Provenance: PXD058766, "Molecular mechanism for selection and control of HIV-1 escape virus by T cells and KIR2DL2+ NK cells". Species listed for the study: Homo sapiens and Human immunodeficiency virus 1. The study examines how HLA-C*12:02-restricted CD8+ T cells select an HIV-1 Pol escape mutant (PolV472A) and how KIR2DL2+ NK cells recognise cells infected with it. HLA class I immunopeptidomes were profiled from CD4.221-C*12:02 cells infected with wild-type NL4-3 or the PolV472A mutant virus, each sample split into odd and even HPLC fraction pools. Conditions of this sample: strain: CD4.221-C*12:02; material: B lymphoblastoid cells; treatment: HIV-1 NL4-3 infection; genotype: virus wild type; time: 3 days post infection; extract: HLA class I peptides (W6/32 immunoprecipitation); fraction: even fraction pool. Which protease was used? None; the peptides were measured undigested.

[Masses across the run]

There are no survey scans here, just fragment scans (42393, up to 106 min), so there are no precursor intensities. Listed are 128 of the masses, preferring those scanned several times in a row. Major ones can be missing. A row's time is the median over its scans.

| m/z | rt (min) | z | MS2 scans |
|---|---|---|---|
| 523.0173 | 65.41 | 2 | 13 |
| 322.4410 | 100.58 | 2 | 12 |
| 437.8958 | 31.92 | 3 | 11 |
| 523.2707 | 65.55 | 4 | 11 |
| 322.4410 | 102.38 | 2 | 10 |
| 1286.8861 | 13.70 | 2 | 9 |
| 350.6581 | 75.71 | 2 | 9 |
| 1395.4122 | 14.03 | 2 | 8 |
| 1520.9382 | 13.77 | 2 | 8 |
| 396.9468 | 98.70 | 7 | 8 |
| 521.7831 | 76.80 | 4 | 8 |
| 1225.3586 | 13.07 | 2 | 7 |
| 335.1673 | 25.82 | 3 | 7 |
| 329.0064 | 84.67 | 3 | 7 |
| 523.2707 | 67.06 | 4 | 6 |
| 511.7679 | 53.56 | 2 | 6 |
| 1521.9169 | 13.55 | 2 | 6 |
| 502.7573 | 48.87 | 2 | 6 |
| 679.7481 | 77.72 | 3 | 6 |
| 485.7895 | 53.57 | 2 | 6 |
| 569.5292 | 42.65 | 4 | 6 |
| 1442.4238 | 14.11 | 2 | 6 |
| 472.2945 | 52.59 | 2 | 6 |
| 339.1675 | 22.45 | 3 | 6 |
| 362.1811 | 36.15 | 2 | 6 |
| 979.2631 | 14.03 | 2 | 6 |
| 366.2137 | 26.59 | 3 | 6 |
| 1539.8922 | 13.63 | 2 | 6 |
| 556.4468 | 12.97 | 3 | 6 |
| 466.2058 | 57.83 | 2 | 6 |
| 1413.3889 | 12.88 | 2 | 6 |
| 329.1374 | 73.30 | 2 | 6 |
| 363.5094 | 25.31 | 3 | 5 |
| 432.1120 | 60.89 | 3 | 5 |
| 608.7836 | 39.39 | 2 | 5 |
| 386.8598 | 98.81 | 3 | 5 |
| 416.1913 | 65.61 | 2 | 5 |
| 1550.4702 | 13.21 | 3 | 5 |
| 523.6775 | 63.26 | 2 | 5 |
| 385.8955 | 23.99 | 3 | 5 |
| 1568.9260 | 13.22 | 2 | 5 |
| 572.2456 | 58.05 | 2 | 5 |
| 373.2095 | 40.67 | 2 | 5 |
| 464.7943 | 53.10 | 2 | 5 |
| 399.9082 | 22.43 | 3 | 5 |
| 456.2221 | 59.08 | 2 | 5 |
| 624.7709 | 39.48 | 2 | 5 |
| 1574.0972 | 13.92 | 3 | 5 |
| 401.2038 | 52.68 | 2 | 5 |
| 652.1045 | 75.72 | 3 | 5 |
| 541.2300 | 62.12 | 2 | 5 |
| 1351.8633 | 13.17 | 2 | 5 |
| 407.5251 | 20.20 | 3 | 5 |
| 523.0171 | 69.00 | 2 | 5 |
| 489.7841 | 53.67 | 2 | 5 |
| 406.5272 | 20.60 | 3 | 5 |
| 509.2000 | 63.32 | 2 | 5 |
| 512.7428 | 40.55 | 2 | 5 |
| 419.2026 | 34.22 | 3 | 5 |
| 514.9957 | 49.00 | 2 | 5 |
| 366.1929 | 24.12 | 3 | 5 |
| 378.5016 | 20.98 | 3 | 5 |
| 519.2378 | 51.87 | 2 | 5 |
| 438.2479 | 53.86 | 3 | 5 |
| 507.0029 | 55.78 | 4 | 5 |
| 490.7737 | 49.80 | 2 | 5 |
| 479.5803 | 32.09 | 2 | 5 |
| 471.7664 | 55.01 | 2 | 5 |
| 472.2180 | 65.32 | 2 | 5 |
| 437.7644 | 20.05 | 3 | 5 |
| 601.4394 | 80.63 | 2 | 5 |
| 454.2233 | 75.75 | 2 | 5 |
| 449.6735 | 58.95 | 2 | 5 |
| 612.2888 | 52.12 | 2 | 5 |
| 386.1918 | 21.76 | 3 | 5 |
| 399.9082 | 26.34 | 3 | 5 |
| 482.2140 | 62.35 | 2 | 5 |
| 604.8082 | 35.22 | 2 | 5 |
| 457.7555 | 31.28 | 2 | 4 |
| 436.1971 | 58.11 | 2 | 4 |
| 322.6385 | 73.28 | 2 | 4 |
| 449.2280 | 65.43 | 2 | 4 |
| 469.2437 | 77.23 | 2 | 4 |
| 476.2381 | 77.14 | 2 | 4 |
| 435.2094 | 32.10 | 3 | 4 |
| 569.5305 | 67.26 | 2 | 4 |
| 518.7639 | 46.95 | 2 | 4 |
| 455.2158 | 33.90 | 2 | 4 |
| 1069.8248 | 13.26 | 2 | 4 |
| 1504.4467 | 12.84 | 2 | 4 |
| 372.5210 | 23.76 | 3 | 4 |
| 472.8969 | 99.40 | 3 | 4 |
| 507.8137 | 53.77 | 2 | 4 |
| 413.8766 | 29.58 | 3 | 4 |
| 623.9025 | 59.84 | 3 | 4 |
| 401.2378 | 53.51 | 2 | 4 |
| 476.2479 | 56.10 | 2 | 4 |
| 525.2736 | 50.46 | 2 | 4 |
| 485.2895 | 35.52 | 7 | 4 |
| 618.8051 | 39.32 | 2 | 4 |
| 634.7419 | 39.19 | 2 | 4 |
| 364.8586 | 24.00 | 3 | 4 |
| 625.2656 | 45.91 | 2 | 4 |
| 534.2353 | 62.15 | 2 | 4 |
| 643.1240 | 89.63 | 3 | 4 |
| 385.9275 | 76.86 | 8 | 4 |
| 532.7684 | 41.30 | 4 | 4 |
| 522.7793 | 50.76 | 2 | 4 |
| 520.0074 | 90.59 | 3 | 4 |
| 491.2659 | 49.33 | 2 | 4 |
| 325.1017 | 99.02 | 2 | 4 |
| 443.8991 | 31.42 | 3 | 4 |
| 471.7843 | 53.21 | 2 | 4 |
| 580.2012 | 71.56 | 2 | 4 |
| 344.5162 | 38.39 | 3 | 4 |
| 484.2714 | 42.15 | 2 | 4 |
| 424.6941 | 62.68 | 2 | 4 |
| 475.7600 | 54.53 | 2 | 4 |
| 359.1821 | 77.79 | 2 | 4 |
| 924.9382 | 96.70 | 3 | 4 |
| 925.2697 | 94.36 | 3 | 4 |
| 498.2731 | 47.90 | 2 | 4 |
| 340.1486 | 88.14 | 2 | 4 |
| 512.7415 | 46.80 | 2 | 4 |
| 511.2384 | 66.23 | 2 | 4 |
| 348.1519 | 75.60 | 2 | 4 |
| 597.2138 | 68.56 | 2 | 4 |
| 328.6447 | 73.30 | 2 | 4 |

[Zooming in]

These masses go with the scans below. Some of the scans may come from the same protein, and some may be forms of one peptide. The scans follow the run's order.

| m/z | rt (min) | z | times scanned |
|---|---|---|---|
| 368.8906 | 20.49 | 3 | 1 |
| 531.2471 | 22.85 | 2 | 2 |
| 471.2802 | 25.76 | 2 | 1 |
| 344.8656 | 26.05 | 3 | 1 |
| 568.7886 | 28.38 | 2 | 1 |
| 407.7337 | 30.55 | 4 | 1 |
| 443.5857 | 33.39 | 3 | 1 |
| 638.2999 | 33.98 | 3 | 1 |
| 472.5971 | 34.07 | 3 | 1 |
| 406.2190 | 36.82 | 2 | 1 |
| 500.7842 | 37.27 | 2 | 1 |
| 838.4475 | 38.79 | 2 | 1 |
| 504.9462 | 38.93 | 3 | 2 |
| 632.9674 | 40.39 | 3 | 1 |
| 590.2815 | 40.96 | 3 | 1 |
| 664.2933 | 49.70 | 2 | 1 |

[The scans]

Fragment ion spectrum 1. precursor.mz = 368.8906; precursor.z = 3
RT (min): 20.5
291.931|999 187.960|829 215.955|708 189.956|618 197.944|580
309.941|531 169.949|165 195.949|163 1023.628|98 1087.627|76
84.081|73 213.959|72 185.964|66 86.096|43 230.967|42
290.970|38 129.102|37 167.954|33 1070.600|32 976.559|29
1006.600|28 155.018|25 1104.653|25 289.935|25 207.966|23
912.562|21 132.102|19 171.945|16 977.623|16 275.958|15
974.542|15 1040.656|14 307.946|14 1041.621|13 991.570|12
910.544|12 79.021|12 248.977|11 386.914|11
Interpreted peaks: {"y1 +L": 132.102, "y8": 976.559, "y8-64": 912.562, "parent": 1104.653, "Imm-K-17": 84.081, "Imm-L/I": 86.096}
Proposed sequence: KAKM(ox)KNKQL - 0.90
Source protein: Alpha-endosulfine (ENSA, O43768) (or a close relative)

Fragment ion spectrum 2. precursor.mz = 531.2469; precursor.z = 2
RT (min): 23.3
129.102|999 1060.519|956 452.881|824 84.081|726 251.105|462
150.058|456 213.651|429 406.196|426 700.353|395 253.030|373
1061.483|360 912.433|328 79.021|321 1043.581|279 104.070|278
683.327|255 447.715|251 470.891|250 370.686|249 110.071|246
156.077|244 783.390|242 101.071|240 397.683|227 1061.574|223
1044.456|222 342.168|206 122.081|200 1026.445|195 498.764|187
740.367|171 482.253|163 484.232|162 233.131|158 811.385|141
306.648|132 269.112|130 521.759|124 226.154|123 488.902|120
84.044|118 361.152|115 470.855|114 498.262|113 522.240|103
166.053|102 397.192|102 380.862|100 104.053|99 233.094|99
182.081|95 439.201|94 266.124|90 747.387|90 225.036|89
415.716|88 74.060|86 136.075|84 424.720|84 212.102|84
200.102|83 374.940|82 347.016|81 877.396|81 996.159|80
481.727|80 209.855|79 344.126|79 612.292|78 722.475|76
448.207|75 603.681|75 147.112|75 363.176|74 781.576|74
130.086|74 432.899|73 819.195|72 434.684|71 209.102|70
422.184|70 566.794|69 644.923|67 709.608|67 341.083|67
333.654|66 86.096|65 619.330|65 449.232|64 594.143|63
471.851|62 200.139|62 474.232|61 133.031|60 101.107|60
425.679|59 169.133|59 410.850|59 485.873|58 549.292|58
Interpreted peaks: {"y1 +M": 150.058, "y2 +T": 251.105, "b2 +KA": 200.139, "b4 +M(ox)H": 484.232, "b5 +Q": 612.292, "b5^2": 306.648, "b6 +A": 683.327, "b6^2": 342.168, "b7 +Q": 811.385, "b7^2": 406.196, "b8 +T": 912.433, "y2-18": 233.094, "y3-18": 361.152, "b6-64": 619.330, "b6-17^2": 333.654, "b7-64": 747.387, "b7-18^2": 397.192, "b7-17^2": 397.683, "b8-18^2": 447.715, "b8-17^2": 448.207, "a1": 101.107, "a7": 783.390, "parent-18^2": 522.240, "parent": 1061.483, "Imm-T": 74.060, "Imm-Q-17": 84.044, "Imm-K-17": 84.081, "Imm-Q": 101.071, "Imm-M": 104.053, "Imm-H": 110.071}
Proposed sequence: KAM(ox)HQAQTM - 0.99
Source protein: CUGBP Elav-like family member 1 (CELF1, Q92879)

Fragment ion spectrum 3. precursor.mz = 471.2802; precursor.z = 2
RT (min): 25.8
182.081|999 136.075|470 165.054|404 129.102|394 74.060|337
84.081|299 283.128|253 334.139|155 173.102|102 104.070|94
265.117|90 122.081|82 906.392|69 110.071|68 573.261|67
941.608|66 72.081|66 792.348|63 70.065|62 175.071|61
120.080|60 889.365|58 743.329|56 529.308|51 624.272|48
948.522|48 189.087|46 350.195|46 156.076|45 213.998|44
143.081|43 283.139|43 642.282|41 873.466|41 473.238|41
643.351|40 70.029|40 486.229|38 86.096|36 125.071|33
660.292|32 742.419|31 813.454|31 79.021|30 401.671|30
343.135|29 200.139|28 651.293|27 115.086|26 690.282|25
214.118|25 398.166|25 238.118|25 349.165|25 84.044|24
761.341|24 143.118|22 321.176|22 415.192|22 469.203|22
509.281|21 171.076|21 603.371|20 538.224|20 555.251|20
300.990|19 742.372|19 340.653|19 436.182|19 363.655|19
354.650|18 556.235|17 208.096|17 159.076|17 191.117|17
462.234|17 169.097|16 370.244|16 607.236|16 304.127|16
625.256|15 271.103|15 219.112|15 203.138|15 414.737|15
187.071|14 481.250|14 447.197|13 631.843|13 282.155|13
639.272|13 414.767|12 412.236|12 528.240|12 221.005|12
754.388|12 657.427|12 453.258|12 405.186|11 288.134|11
Interpreted peaks: none made
Proposed sequence: none found

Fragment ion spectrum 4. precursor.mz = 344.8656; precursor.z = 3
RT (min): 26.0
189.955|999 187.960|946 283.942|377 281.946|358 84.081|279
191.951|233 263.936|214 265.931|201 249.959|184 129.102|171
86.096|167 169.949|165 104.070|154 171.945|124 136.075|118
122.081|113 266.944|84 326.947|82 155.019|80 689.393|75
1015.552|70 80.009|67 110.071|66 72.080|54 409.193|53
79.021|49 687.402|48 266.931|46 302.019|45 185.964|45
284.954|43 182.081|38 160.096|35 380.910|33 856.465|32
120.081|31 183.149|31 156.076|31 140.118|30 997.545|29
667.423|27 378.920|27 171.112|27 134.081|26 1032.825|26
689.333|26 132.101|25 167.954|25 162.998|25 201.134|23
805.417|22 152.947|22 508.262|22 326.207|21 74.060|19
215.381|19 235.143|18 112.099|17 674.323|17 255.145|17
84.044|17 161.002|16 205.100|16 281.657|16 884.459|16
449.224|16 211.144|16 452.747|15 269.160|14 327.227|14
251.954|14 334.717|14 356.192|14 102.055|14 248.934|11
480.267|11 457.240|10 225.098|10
Interpreted peaks: {"y1 +L": 132.101, "y2 +H": 269.160, "y3 +S": 356.192, "y4 +T": 457.240, "y7 +YGK": 805.417, "y8^2 +V": 452.747, "b2-17": 211.144, "b8-17": 884.459, "Imm-V": 72.080, "Imm-T": 74.060, "Imm-K-17": 84.081, "Imm-L/I": 86.096, "Imm-H": 110.071, "Imm-Y": 136.075}
Proposed sequence: KVYGKTSHL - 0.90
Source protein: Transcription factor Sp1 (SP1, P08047) (or a close relative)

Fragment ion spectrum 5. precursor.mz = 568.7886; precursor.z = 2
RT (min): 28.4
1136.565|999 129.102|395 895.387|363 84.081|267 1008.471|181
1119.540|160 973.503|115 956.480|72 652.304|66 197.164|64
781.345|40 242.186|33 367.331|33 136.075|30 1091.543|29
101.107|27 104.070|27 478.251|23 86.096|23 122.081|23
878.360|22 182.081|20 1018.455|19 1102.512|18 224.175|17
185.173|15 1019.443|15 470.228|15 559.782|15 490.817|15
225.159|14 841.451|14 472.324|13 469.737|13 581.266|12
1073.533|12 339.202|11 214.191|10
Interpreted peaks: {"y1 +Y": 182.081, "y4 +REN": 581.266, "y5 +A": 652.304, "y6 +E": 781.345, "y7 +N": 895.387, "y8 +I": 1008.471, "b2 +KI": 242.186, "b7": 841.451, "b8^2 +N": 478.251, "y7-17": 878.360, "b2-18": 224.175, "b2-17": 225.159, "b3-17": 339.202, "b8-17^2": 469.737, "a1": 101.107, "a2": 214.191, "parent-18^2": 559.782, "parent": 1136.565, "Imm-K-17": 84.081, "Imm-L/I": 86.096, "Imm-Y": 136.075}
Proposed sequence: KINEARENY - 0.99
Source protein: Dynein axonemal heavy chain 17 (DNAH17, Q9UFH2)

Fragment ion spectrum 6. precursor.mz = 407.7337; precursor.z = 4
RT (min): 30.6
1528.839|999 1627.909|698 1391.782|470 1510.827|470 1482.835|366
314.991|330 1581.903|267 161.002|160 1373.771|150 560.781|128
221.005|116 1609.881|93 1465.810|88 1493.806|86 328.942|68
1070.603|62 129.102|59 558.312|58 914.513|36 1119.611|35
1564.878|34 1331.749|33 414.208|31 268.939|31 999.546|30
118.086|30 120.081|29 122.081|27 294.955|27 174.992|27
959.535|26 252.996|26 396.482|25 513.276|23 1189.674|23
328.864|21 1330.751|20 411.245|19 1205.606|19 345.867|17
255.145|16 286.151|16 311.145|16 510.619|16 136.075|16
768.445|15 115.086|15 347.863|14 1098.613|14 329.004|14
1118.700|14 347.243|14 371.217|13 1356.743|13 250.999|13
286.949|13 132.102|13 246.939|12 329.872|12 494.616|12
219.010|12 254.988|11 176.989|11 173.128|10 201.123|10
Interpreted peaks: {"y1 +V": 118.086, "y2 +H": 255.145, "y3 +R": 411.245, "y4 +F": 558.312, "b2 +(ac)-SR": 286.151, "b3 +Q": 414.208, "b4 +V": 513.276, "b6 +VR": 768.445, "b9 +SSK": 1070.603, "b11 +FR": 1373.771, "b12 +H": 1510.827, "y8-17": 999.546, "y9-17": 1098.613, "b11-17": 1356.743, "b12-17": 1493.806, "a12": 1482.835, "parent": 1627.909, "Imm-F": 120.081}
Proposed sequence: (ac)-SRQVVRSSKFRHV - 0.99
Source protein: Coronin-1A (CORO1A, P31146)

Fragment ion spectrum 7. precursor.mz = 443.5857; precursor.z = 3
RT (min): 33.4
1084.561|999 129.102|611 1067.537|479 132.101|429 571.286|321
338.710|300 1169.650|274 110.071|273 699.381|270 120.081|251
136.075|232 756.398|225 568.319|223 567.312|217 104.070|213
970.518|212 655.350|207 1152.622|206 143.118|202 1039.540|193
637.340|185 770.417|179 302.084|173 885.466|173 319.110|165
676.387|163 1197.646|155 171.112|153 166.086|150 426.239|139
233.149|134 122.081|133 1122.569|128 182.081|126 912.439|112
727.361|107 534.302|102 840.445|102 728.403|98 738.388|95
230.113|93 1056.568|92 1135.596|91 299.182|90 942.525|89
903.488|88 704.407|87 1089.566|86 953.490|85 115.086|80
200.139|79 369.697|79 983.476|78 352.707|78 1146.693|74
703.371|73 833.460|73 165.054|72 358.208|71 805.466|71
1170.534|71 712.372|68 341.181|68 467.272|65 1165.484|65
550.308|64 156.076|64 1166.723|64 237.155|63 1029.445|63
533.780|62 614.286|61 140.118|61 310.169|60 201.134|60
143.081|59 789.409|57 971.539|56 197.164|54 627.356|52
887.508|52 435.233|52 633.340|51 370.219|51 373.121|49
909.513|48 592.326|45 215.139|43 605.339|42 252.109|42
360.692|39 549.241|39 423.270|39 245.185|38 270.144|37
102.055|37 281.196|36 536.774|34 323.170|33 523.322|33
Interpreted peaks: {"y1 +L": 132.101, "y2 +L": 245.185, "y5 +HHN": 633.340, "y8 +PLQ": 971.539, "y9^2 +Q": 550.308, "b3 +KTQ": 358.208, "b7": 833.460, "b8 +H": 970.518, "b9 +N": 1084.561, "b10 +L": 1197.646, "b3-17": 341.181, "b8-17": 953.490, "b9-17": 1067.537, "b9-18^2": 533.780, "a7": 805.466, "a8": 942.525, "a9": 1056.568, "a10": 1169.650, "int PLQHHN": 727.361, "Imm-H": 110.071}
Proposed sequence: KTQPLQHHNLL - 0.99
Source protein: HLA class II histocompatibility antigen, DRB1 beta chain (HLA-DRB1, P01911) (or a close relative)

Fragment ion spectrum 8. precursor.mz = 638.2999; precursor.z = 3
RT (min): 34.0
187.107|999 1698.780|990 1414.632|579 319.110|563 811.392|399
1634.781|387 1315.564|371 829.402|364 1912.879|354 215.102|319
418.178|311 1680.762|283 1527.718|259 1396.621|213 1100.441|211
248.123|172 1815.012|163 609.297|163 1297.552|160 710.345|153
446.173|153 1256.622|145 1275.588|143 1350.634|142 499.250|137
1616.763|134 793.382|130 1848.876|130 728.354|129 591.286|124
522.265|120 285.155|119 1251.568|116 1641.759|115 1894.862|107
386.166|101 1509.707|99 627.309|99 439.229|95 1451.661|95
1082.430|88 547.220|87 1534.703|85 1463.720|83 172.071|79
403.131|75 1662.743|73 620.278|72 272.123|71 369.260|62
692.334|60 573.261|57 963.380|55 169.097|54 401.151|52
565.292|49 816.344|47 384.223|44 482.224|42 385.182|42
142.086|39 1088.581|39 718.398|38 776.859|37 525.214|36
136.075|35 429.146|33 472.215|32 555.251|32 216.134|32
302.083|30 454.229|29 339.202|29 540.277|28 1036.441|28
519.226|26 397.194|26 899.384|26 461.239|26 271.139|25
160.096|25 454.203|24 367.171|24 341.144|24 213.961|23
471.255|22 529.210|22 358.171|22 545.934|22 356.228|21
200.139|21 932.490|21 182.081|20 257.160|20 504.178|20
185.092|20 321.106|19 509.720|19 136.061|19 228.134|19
Interpreted peaks: {"y2 +TQ": 248.123, "y3 +H": 385.182, "y4 +S": 472.215, "y5 +T": 573.261, "y7 +NE": 816.344, "y8 +M(ox)": 963.380, "y9 +H": 1100.441, "y11 +SK": 1315.564, "y12 +V": 1414.632, "y13 +L": 1527.718, "y14 +N": 1641.759, "y15 +G": 1698.780, "b2 +DV": 215.102, "b3 +G": 272.123, "b4 +N": 386.166, "b5 +L": 499.250, "y3-18": 367.171, "y4-18": 454.203, "y5-18": 555.251, "y8-64": 899.384, "y9-64": 1036.441, "y9-18": 1082.430, "y11-64": 1251.568, "y11-18": 1297.552, "y12-64": 1350.634, "y12-18": 1396.621, "y13-64": 1463.720, "y13-18": 1509.707, "y15-64": 1634.781, "y15-18": 1680.762, "b5-17": 482.224, "b9-18": 932.490, "a2": 187.107, "a4": 358.171, "a5": 471.255, "parent": 1912.879, "int GN": 172.071, "int NL-28": 200.139, "int SK": 216.134, "int NL": 228.134, "int VGN": 271.139, "int GNL": 285.155, "int VGNL": 384.223}
Proposed sequence: DVGNLVSKHM(ox)NETSHTQ - 0.99
Source protein: BDNF/NT-3 growth factors receptor (NTRK2, Q16620)

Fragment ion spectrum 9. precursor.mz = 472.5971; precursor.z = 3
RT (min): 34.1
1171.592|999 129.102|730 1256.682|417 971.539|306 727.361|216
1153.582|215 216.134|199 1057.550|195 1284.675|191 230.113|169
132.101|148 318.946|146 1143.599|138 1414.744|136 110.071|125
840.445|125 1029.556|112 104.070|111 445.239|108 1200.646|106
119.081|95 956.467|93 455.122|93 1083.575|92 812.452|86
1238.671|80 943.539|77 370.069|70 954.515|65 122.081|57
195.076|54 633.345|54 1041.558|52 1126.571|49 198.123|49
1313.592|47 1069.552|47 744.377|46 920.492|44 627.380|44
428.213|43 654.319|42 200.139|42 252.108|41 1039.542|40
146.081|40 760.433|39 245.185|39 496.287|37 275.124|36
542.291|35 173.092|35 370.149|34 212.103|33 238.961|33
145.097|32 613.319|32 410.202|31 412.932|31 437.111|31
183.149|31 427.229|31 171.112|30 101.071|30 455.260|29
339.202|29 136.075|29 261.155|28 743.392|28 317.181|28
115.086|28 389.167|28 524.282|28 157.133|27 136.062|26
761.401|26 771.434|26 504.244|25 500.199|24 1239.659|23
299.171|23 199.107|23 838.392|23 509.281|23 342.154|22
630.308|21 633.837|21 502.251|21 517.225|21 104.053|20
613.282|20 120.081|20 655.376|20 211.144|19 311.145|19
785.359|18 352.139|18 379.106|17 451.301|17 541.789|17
Relative to scan 7, this peptide measures about 87.03 Da heavier. Shared peaks include scan 7's y1, y2, y5 and y8. Moved by the same mass: scan 7's b3 to 445.239 (b4 here), b7 to 920.492 (b8 here), b8 to 1057.550 (b9 here), b9 to 1171.592 (b10 here), b10 to 1284.675 (b11 here).
Interpreted peaks: {"y1 +L": 132.101, "y2 +L": 245.185, "y4 +HN": 496.287, "y5 +H": 633.345, "y6 +Q": 761.401, "y8 +PL": 971.539, "y10 +TQ": 1200.646, "b2 +SK": 216.134, "b3 +T": 317.181, "b4 +Q": 445.239, "b5 +P": 542.291, "b6 +L": 655.376, "b8 +QH": 920.492, "b9 +H": 1057.550, "b10 +N": 1171.592, "b11 +L": 1284.675, "y6-17": 744.377, "y8-17": 954.515, "y9-17^2": 541.789, "b2-18": 198.123, "b2-17": 199.107, "b3-18": 299.171, "b4-18": 427.229, "b4-17": 428.213, "b5-18": 524.282, "b9-18": 1039.542, "b10-18": 1153.582, "b11-18^2": 633.837, "a6": 627.380, "a9": 1029.556, "a10": 1143.599, "a11": 1256.682, "int PL-28": 183.149, "int PL": 211.144, "int TQ-18": 212.103, "int TQ": 230.113, "int HN": 252.108, "int HH": 275.124, "int QPL": 339.202, "int HHN": 389.167, "int KTQP": 455.260, "int HHNL": 502.251, "int QHHN": 517.225, "int PLQHH": 613.319, "int PLQHHN": 727.361, "Imm-Q": 101.071, "Imm-H": 110.071}
Proposed sequence: SKTQPLQHHNLL - 0.99
Source protein: HLA class II histocompatibility antigen, DRB1 beta chain (HLA-DRB1, P01911) (or a close relative)

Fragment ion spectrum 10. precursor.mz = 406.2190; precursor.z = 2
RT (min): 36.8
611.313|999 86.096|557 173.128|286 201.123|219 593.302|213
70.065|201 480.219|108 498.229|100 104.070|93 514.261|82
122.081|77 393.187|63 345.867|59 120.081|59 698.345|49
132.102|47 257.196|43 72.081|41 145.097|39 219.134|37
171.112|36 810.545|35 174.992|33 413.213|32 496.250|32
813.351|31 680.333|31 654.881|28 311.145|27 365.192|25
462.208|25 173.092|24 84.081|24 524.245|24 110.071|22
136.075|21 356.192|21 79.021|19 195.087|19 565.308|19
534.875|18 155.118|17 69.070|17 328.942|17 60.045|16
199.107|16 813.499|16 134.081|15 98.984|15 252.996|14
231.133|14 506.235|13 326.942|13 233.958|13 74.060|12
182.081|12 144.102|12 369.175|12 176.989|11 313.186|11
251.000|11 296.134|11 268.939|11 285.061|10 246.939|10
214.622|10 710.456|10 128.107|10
Interpreted peaks: {"y1 +L": 132.102, "y2 +S": 219.134, "y3 +H": 356.192, "y4 +G": 413.213, "y5 +T": 514.261, "y6 +P": 611.313, "y7 +S": 698.345, "b2 +IS": 201.123, "b6": 593.302, "b7 +S": 680.333, "y5-18": 496.250, "a2": 173.128, "a6": 565.308, "int PT-28": 171.112, "int GH": 195.087, "int PT": 199.107, "int TGH": 296.134, "int PTGH": 393.187, "int PTGHS": 480.219, "Imm-S": 60.045, "Imm-P": 70.065, "Imm-T": 74.060, "Imm-L/I": 86.096, "Imm-H": 110.071}
Proposed sequence: ISPTGHSL - 0.98
Source protein: Neuronal-specific septin-3 (SEPTIN3, Q9UH03) (or a close relative)

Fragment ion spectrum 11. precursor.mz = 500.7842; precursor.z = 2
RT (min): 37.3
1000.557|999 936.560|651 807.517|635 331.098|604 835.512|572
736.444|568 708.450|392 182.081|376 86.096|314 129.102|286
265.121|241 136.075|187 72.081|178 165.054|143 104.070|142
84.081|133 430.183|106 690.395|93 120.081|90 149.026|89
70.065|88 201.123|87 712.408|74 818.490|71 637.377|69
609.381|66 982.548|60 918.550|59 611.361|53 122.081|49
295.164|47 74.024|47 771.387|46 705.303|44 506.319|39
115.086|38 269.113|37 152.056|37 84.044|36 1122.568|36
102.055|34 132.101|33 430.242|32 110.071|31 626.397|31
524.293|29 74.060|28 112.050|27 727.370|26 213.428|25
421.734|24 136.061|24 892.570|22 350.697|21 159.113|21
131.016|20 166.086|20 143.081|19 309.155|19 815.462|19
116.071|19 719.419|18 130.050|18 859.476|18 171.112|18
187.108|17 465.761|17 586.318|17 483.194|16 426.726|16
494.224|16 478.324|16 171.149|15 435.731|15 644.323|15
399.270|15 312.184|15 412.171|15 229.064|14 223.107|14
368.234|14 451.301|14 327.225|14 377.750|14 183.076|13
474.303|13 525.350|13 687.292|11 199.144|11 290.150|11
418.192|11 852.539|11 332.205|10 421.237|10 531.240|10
Interpreted peaks: {"y2 +VM(ox)": 265.121, "y6": 690.395, "y7 +K": 818.490, "b2 +(pyro)-QA": 183.076, "b5 +KGR": 524.293, "b6 +I": 637.377, "b7 +V": 736.444, "b8 +V": 835.512, "y1-64": 102.055, "y2-64": 201.123, "y6-64": 626.397, "b7-17": 719.419, "a1": 84.044, "a6": 609.381, "a7": 708.450, "a8": 807.517, "parent": 1000.557, "Imm-V": 72.081, "Imm-K-17": 84.081, "Imm-L/I": 86.096}
Proposed sequence: (pyro)-QAKGRIVVM(ox) - 0.99
Source protein: Copper homeostasis protein cutC homolog (CUTC, Q9NTM9)

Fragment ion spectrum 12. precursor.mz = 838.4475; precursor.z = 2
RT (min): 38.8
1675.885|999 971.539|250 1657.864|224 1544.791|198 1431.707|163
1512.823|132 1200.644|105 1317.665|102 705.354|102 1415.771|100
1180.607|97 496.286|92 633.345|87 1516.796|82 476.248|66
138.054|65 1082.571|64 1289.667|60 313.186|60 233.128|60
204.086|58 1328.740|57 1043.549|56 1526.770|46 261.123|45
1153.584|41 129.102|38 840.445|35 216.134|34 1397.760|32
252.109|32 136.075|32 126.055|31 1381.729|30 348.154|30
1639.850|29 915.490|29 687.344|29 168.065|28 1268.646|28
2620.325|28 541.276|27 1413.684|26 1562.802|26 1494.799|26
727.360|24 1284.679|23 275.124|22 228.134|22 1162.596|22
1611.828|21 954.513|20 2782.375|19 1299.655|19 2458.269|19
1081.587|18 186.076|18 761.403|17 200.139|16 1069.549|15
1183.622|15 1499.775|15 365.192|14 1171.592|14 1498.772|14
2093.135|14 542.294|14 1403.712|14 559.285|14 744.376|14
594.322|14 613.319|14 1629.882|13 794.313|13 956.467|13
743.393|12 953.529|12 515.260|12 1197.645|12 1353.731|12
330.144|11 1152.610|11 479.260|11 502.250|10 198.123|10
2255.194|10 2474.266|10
Compared with scan 9, this peptide measures about 260.11 Da heavier. Shared peaks include that scan's y4, y5, y6, y8 and y10. Shifted by that mass: that scan's b2 to 476.248 (b4 here), b4 to 705.354 (b6 here), b6 to 915.490 (b8 here), b8 to 1180.607 (b10 here), b9 to 1317.665 (b11 here).
Interpreted peaks: {"y4": 496.286, "y5 +H": 633.345, "y6 +Q": 761.403, "y8 +PL": 971.539, "y10 +TQ": 1200.644, "y11 +K": 1328.740, "y12 +S": 1415.771, "y13 +P": 1512.823, "b2 +YP": 261.123, "b3 +S": 348.154, "b4 +K": 476.248, "b6 +TQ": 705.354, "b8 +PL": 915.490, "b9 +Q": 1043.549, "b10 +H": 1180.607, "b11 +H": 1317.665, "b12 +N": 1431.707, "b13 +L": 1544.791, "y4-17": 479.260, "y6-17": 744.376, "y8-17": 954.513, "y9-17": 1082.571, "y10-17": 1183.622, "y12-18": 1397.760, "b3-18": 330.144, "b5-18": 559.285, "b6-18": 687.344, "b10-18": 1162.596, "b11-18": 1299.655, "b13-18": 1526.770, "a2": 233.128, "a10": 1152.610, "a11": 1289.667, "a12": 1403.712, "a13": 1516.796, "parent": 1675.885, "int SK-18": 198.123, "int NL-28": 200.139, "int SK": 216.134, "int NL": 228.134, "int HN": 252.109, "int HH": 275.124, "int PSK": 313.186, "int HNL": 365.192, "int HHNL": 502.250, "int PSKTQ": 542.294, "int PLQHH": 613.319, "int PLQHHN": 727.360, "Imm-Y": 136.075}
Proposed sequence: YPSKTQPLQHHNLL - 0.99
Source protein: HLA class II histocompatibility antigen, DRB1 beta chain (HLA-DRB1, P01911) (or a close relative)

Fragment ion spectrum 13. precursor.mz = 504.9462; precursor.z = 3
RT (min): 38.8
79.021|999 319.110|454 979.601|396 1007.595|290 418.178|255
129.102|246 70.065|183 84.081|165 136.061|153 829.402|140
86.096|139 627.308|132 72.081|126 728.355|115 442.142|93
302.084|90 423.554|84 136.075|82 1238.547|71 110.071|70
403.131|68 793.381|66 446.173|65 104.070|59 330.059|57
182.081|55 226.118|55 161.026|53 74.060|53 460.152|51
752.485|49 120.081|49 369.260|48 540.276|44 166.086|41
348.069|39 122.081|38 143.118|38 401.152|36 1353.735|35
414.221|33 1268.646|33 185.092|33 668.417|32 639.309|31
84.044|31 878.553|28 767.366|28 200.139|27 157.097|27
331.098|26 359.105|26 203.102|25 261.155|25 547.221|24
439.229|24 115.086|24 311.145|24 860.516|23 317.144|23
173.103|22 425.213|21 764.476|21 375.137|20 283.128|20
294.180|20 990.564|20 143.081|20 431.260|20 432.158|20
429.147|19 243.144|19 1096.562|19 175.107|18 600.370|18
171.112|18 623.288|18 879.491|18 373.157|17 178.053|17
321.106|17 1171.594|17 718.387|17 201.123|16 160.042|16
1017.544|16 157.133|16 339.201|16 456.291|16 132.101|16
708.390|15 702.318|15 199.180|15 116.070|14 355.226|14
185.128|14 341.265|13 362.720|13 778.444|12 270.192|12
Against scan 9, this peptide measures about 97.05 Da heavier. Shared peaks include that scan's y1. Moved by the same mass: scan 9's b8 to 1017.544 (b9 here), b10 to 1268.646 (b11 here).
Interpreted peaks: {"y1 +L": 132.101, "y12^2": 708.390, "b2 +PS": 185.092, "b3^2 +K": 157.097, "b9": 1017.544, "b11 +HN": 1268.646, "Imm-P": 70.065, "Imm-T": 74.060, "Imm-Q-17": 84.044, "Imm-K-17": 84.081, "Imm-L/I": 86.096, "Imm-H": 110.071}
Proposed sequence: PSKTQPLQHHNLL - 0.70
Source protein: HLA class II histocompatibility antigen, DRB1 beta chain (HLA-DRB1, P01911) (or a close relative), if the peptide is right

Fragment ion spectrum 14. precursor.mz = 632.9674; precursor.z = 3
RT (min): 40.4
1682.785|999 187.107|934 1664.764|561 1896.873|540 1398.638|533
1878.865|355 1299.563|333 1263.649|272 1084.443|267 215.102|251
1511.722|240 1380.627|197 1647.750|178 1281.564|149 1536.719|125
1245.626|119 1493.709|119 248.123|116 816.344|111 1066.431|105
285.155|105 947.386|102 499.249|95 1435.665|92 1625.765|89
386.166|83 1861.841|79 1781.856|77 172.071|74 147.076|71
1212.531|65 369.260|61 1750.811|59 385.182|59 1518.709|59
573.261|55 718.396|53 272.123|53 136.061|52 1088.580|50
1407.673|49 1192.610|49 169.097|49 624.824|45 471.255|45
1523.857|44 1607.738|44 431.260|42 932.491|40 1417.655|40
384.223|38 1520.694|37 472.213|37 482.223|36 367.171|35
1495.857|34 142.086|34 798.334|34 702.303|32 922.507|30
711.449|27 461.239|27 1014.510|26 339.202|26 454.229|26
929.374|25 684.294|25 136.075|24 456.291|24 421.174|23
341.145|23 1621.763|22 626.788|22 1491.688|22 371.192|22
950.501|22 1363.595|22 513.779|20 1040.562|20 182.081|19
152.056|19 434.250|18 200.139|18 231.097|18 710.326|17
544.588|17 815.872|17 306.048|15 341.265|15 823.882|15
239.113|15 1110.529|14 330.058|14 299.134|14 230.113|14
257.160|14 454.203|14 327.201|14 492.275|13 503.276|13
Relative to scan 8, this peptide measures about 16.00 Da lighter. Recurring here: that scan's b3, b4, b5, y2, y3, y4, y5 and y7. Moved by the same mass: that scan's y8 to 947.386, y9 to 1084.443, y11 to 1299.563, y12 to 1398.638, y13 to 1511.722.
Interpreted peaks: {"y1 +Q": 147.076, "y2 +T": 248.123, "y3 +H": 385.182, "y4 +S": 472.213, "y5 +T": 573.261, "y6 +E": 702.303, "y7 +N": 816.344, "y8 +M": 947.386, "y9 +H": 1084.443, "y10 +K": 1212.531, "y11 +S": 1299.563, "y12 +V": 1398.638, "y13 +L": 1511.722, "y14 +N": 1625.765, "y15 +G": 1682.785, "y16 +V": 1781.856, "b2 +DV": 215.102, "b3 +G": 272.123, "b4 +N": 386.166, "b5 +L": 499.249, "b9": 950.501, "b16": 1750.811, "y2-18": 230.113, "y2-17": 231.097, "y3-18": 367.171, "y4-18": 454.203, "y6-18": 684.294, "y7-18": 798.334, "y8-18": 929.374, "y9-18": 1066.431, "y11-18": 1281.564, "y12-18": 1380.627, "y13-18": 1493.709, "y15-18": 1664.764, "b5-17": 482.223, "b9-18": 932.491, "b13-18": 1407.673, "a2": 187.107, "a5": 471.255, "a9": 922.507, "parent": 1896.873, "int GN": 172.071, "int HT": 239.113, "int GNL": 285.155, "int NLV": 327.201, "int VGNL": 384.223}
Proposed sequence: DVGNLVSKHMNETSHTQ - 0.99
Source protein: BDNF/NT-3 growth factors receptor (NTRK2, Q16620)

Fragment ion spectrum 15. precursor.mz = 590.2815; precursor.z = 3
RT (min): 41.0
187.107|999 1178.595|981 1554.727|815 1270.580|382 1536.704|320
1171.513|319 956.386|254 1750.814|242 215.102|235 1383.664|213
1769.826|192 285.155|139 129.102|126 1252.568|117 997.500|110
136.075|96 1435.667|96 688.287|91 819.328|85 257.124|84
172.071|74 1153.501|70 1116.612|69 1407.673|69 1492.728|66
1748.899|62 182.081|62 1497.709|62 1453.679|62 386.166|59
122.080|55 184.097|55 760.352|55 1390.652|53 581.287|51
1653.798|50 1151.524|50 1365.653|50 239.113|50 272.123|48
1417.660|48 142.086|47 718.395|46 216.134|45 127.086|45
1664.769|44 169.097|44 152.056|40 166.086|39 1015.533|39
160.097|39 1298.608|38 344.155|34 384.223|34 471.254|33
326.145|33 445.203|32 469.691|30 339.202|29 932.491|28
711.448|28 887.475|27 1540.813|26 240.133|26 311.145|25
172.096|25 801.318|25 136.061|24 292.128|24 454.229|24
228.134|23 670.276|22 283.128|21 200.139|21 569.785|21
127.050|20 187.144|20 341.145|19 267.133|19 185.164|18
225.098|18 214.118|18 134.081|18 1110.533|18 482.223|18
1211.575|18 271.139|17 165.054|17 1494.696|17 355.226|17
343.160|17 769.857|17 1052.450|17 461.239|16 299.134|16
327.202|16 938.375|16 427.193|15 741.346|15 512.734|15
Relative to scan 14, this peptide measures about 128.06 Da lighter. The peaks in common include that scan's b2, b3 and b4. Shifted by that mass: that scan's y3 to 257.124 (y2 here), y4 to 344.155 (y3 here), y5 to 445.203 (y4 here), y7 to 688.287 (y6 here), y8 to 819.328 (y7 here).
Interpreted peaks: {"y2 +HT": 257.124, "y3 +S": 344.155, "y4 +T": 445.203, "y6 +NE": 688.287, "y7 +M": 819.328, "y8 +H": 956.386, "y10 +SK": 1171.513, "y11 +V": 1270.580, "y12 +L": 1383.664, "y13 +N": 1497.709, "y14 +G": 1554.727, "y15 +V": 1653.798, "b2 +DV": 215.102, "b3 +G": 272.123, "b4 +N": 386.166, "y2-18": 239.113, "y3-18": 326.145, "y4-18": 427.193, "y6-18": 670.276, "y7-18": 801.318, "y8-18": 938.375, "y8-18^2": 469.691, "y10-18": 1153.501, "y11-18": 1252.568, "y12-18": 1365.653, "b5-17": 482.223, "b6-17": 581.287, "b9-18": 932.491, "b13-18": 1407.673, "b14-18": 1494.696, "a2": 187.107, "int GN": 172.071, "int NL-28": 200.139, "int SK": 216.134, "int SH": 225.098, "int NL": 228.134, "int VGN": 271.139, "int GNL": 285.155, "int NLV": 327.202, "int VGNL": 384.223}
Proposed sequence: DVGNLVSKHMNETSHT - 0.99
Source protein: BDNF/NT-3 growth factors receptor (NTRK2, Q16620)

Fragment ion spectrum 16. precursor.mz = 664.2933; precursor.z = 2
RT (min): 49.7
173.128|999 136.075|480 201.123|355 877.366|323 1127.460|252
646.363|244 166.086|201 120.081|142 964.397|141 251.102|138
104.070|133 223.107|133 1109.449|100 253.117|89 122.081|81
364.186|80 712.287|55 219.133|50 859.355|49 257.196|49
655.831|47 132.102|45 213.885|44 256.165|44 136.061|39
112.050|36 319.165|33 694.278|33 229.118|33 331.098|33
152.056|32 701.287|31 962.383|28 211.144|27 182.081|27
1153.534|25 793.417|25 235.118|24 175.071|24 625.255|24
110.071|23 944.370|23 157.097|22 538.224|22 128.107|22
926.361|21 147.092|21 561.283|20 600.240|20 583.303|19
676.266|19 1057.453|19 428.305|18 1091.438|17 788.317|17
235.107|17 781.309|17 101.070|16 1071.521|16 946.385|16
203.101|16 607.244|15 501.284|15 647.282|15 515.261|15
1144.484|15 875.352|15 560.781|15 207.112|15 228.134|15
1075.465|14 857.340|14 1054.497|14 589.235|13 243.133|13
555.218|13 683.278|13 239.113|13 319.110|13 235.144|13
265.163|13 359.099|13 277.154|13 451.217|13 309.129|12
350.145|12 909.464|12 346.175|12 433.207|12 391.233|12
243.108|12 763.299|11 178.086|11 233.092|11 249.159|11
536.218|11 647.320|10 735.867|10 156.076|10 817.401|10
Interpreted peaks: {"y1 +F": 166.086, "y2 +S": 253.117, "y8": 877.366, "y9 +S": 964.397, "y10 +Y": 1127.460, "b2 +SI": 201.123, "b3 +Y": 364.186, "b4 +S": 451.217, "b10": 1075.465, "y2-18": 235.107, "y6-18": 647.282, "y8-18": 859.355, "y9-18": 946.385, "y10-18": 1109.449, "b3-18": 346.175, "b4-18": 433.207, "b10-18": 1057.453, "b11-18": 1144.484, "a2": 173.128, "int SS": 175.071, "int YS-28": 223.107, "int YS-18": 233.092, "int HT": 239.113, "int IY-28": 249.159, "int YS": 251.102, "int IY": 277.154, "int PDH": 350.145, "int PDHTS": 538.224, "int PDHTSS": 625.255, "Imm-H": 110.071, "Imm-F": 120.081, "Imm-Y": 136.075}
Proposed sequence: SIYSPDHTSSSF - 0.90
Source protein: Transcription factor 12 (TCF12, Q99081)

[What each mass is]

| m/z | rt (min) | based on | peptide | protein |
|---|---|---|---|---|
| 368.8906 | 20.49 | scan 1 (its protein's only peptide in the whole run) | KAKM(ox)KNKQL | ENSA (or a close relative) (rests on one peptide) |
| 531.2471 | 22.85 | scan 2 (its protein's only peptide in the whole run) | KAM(ox)HQAQTM | CELF1 (rests on one peptide) |
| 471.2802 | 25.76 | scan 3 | unassigned | - |
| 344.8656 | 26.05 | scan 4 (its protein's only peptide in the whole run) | KVYGKTSHL | SP1 (or a close relative) (rests on one peptide) |
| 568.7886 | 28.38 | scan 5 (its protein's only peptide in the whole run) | KINEARENY | DNAH17 (rests on one peptide) |
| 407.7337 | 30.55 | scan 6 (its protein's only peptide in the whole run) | (ac)-SRQVVRSSKFRHV | CORO1A (rests on one peptide) |
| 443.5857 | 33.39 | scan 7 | KTQPLQHHNLL | HLA-DRB1 (or a close relative) |
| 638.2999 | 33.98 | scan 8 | DVGNLVSKHM(ox)NETSHTQ | NTRK2 |
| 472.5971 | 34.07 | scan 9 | SKTQPLQHHNLL | HLA-DRB1 (or a close relative) |
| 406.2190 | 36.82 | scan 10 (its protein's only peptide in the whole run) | ISPTGHSL | SEPTIN3 (or a close relative) (rests on one peptide) |
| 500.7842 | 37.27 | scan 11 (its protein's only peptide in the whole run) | (pyro)-QAKGRIVVM(ox) | CUTC (rests on one peptide) |
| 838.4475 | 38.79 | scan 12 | YPSKTQPLQHHNLL | HLA-DRB1 (or a close relative) |
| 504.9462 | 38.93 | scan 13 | PSKTQPLQHHNLL (uncertain) | HLA-DRB1 (or a close relative), if the peptide is right |
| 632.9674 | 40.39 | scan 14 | DVGNLVSKHMNETSHTQ | NTRK2 |
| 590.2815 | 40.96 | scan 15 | DVGNLVSKHMNETSHT | NTRK2 |
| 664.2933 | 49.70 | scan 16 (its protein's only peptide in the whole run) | SIYSPDHTSSSF | TCF12 (rests on one peptide) |

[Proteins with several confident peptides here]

- Scans 7, 9 and 12: 3 peptides of HLA class II histocompatibility antigen, DRB1 beta chain (HLA-DRB1, P01911). These scans cover residues 131-144 of its 266 residues. Each could also come from a close relative. Scan 13 may belong here too.
- Scans 8, 14 and 15: 2 peptides of BDNF/NT-3 growth factors receptor (NTRK2, Q16620). These scans cover residues 231-247 of its 822 residues.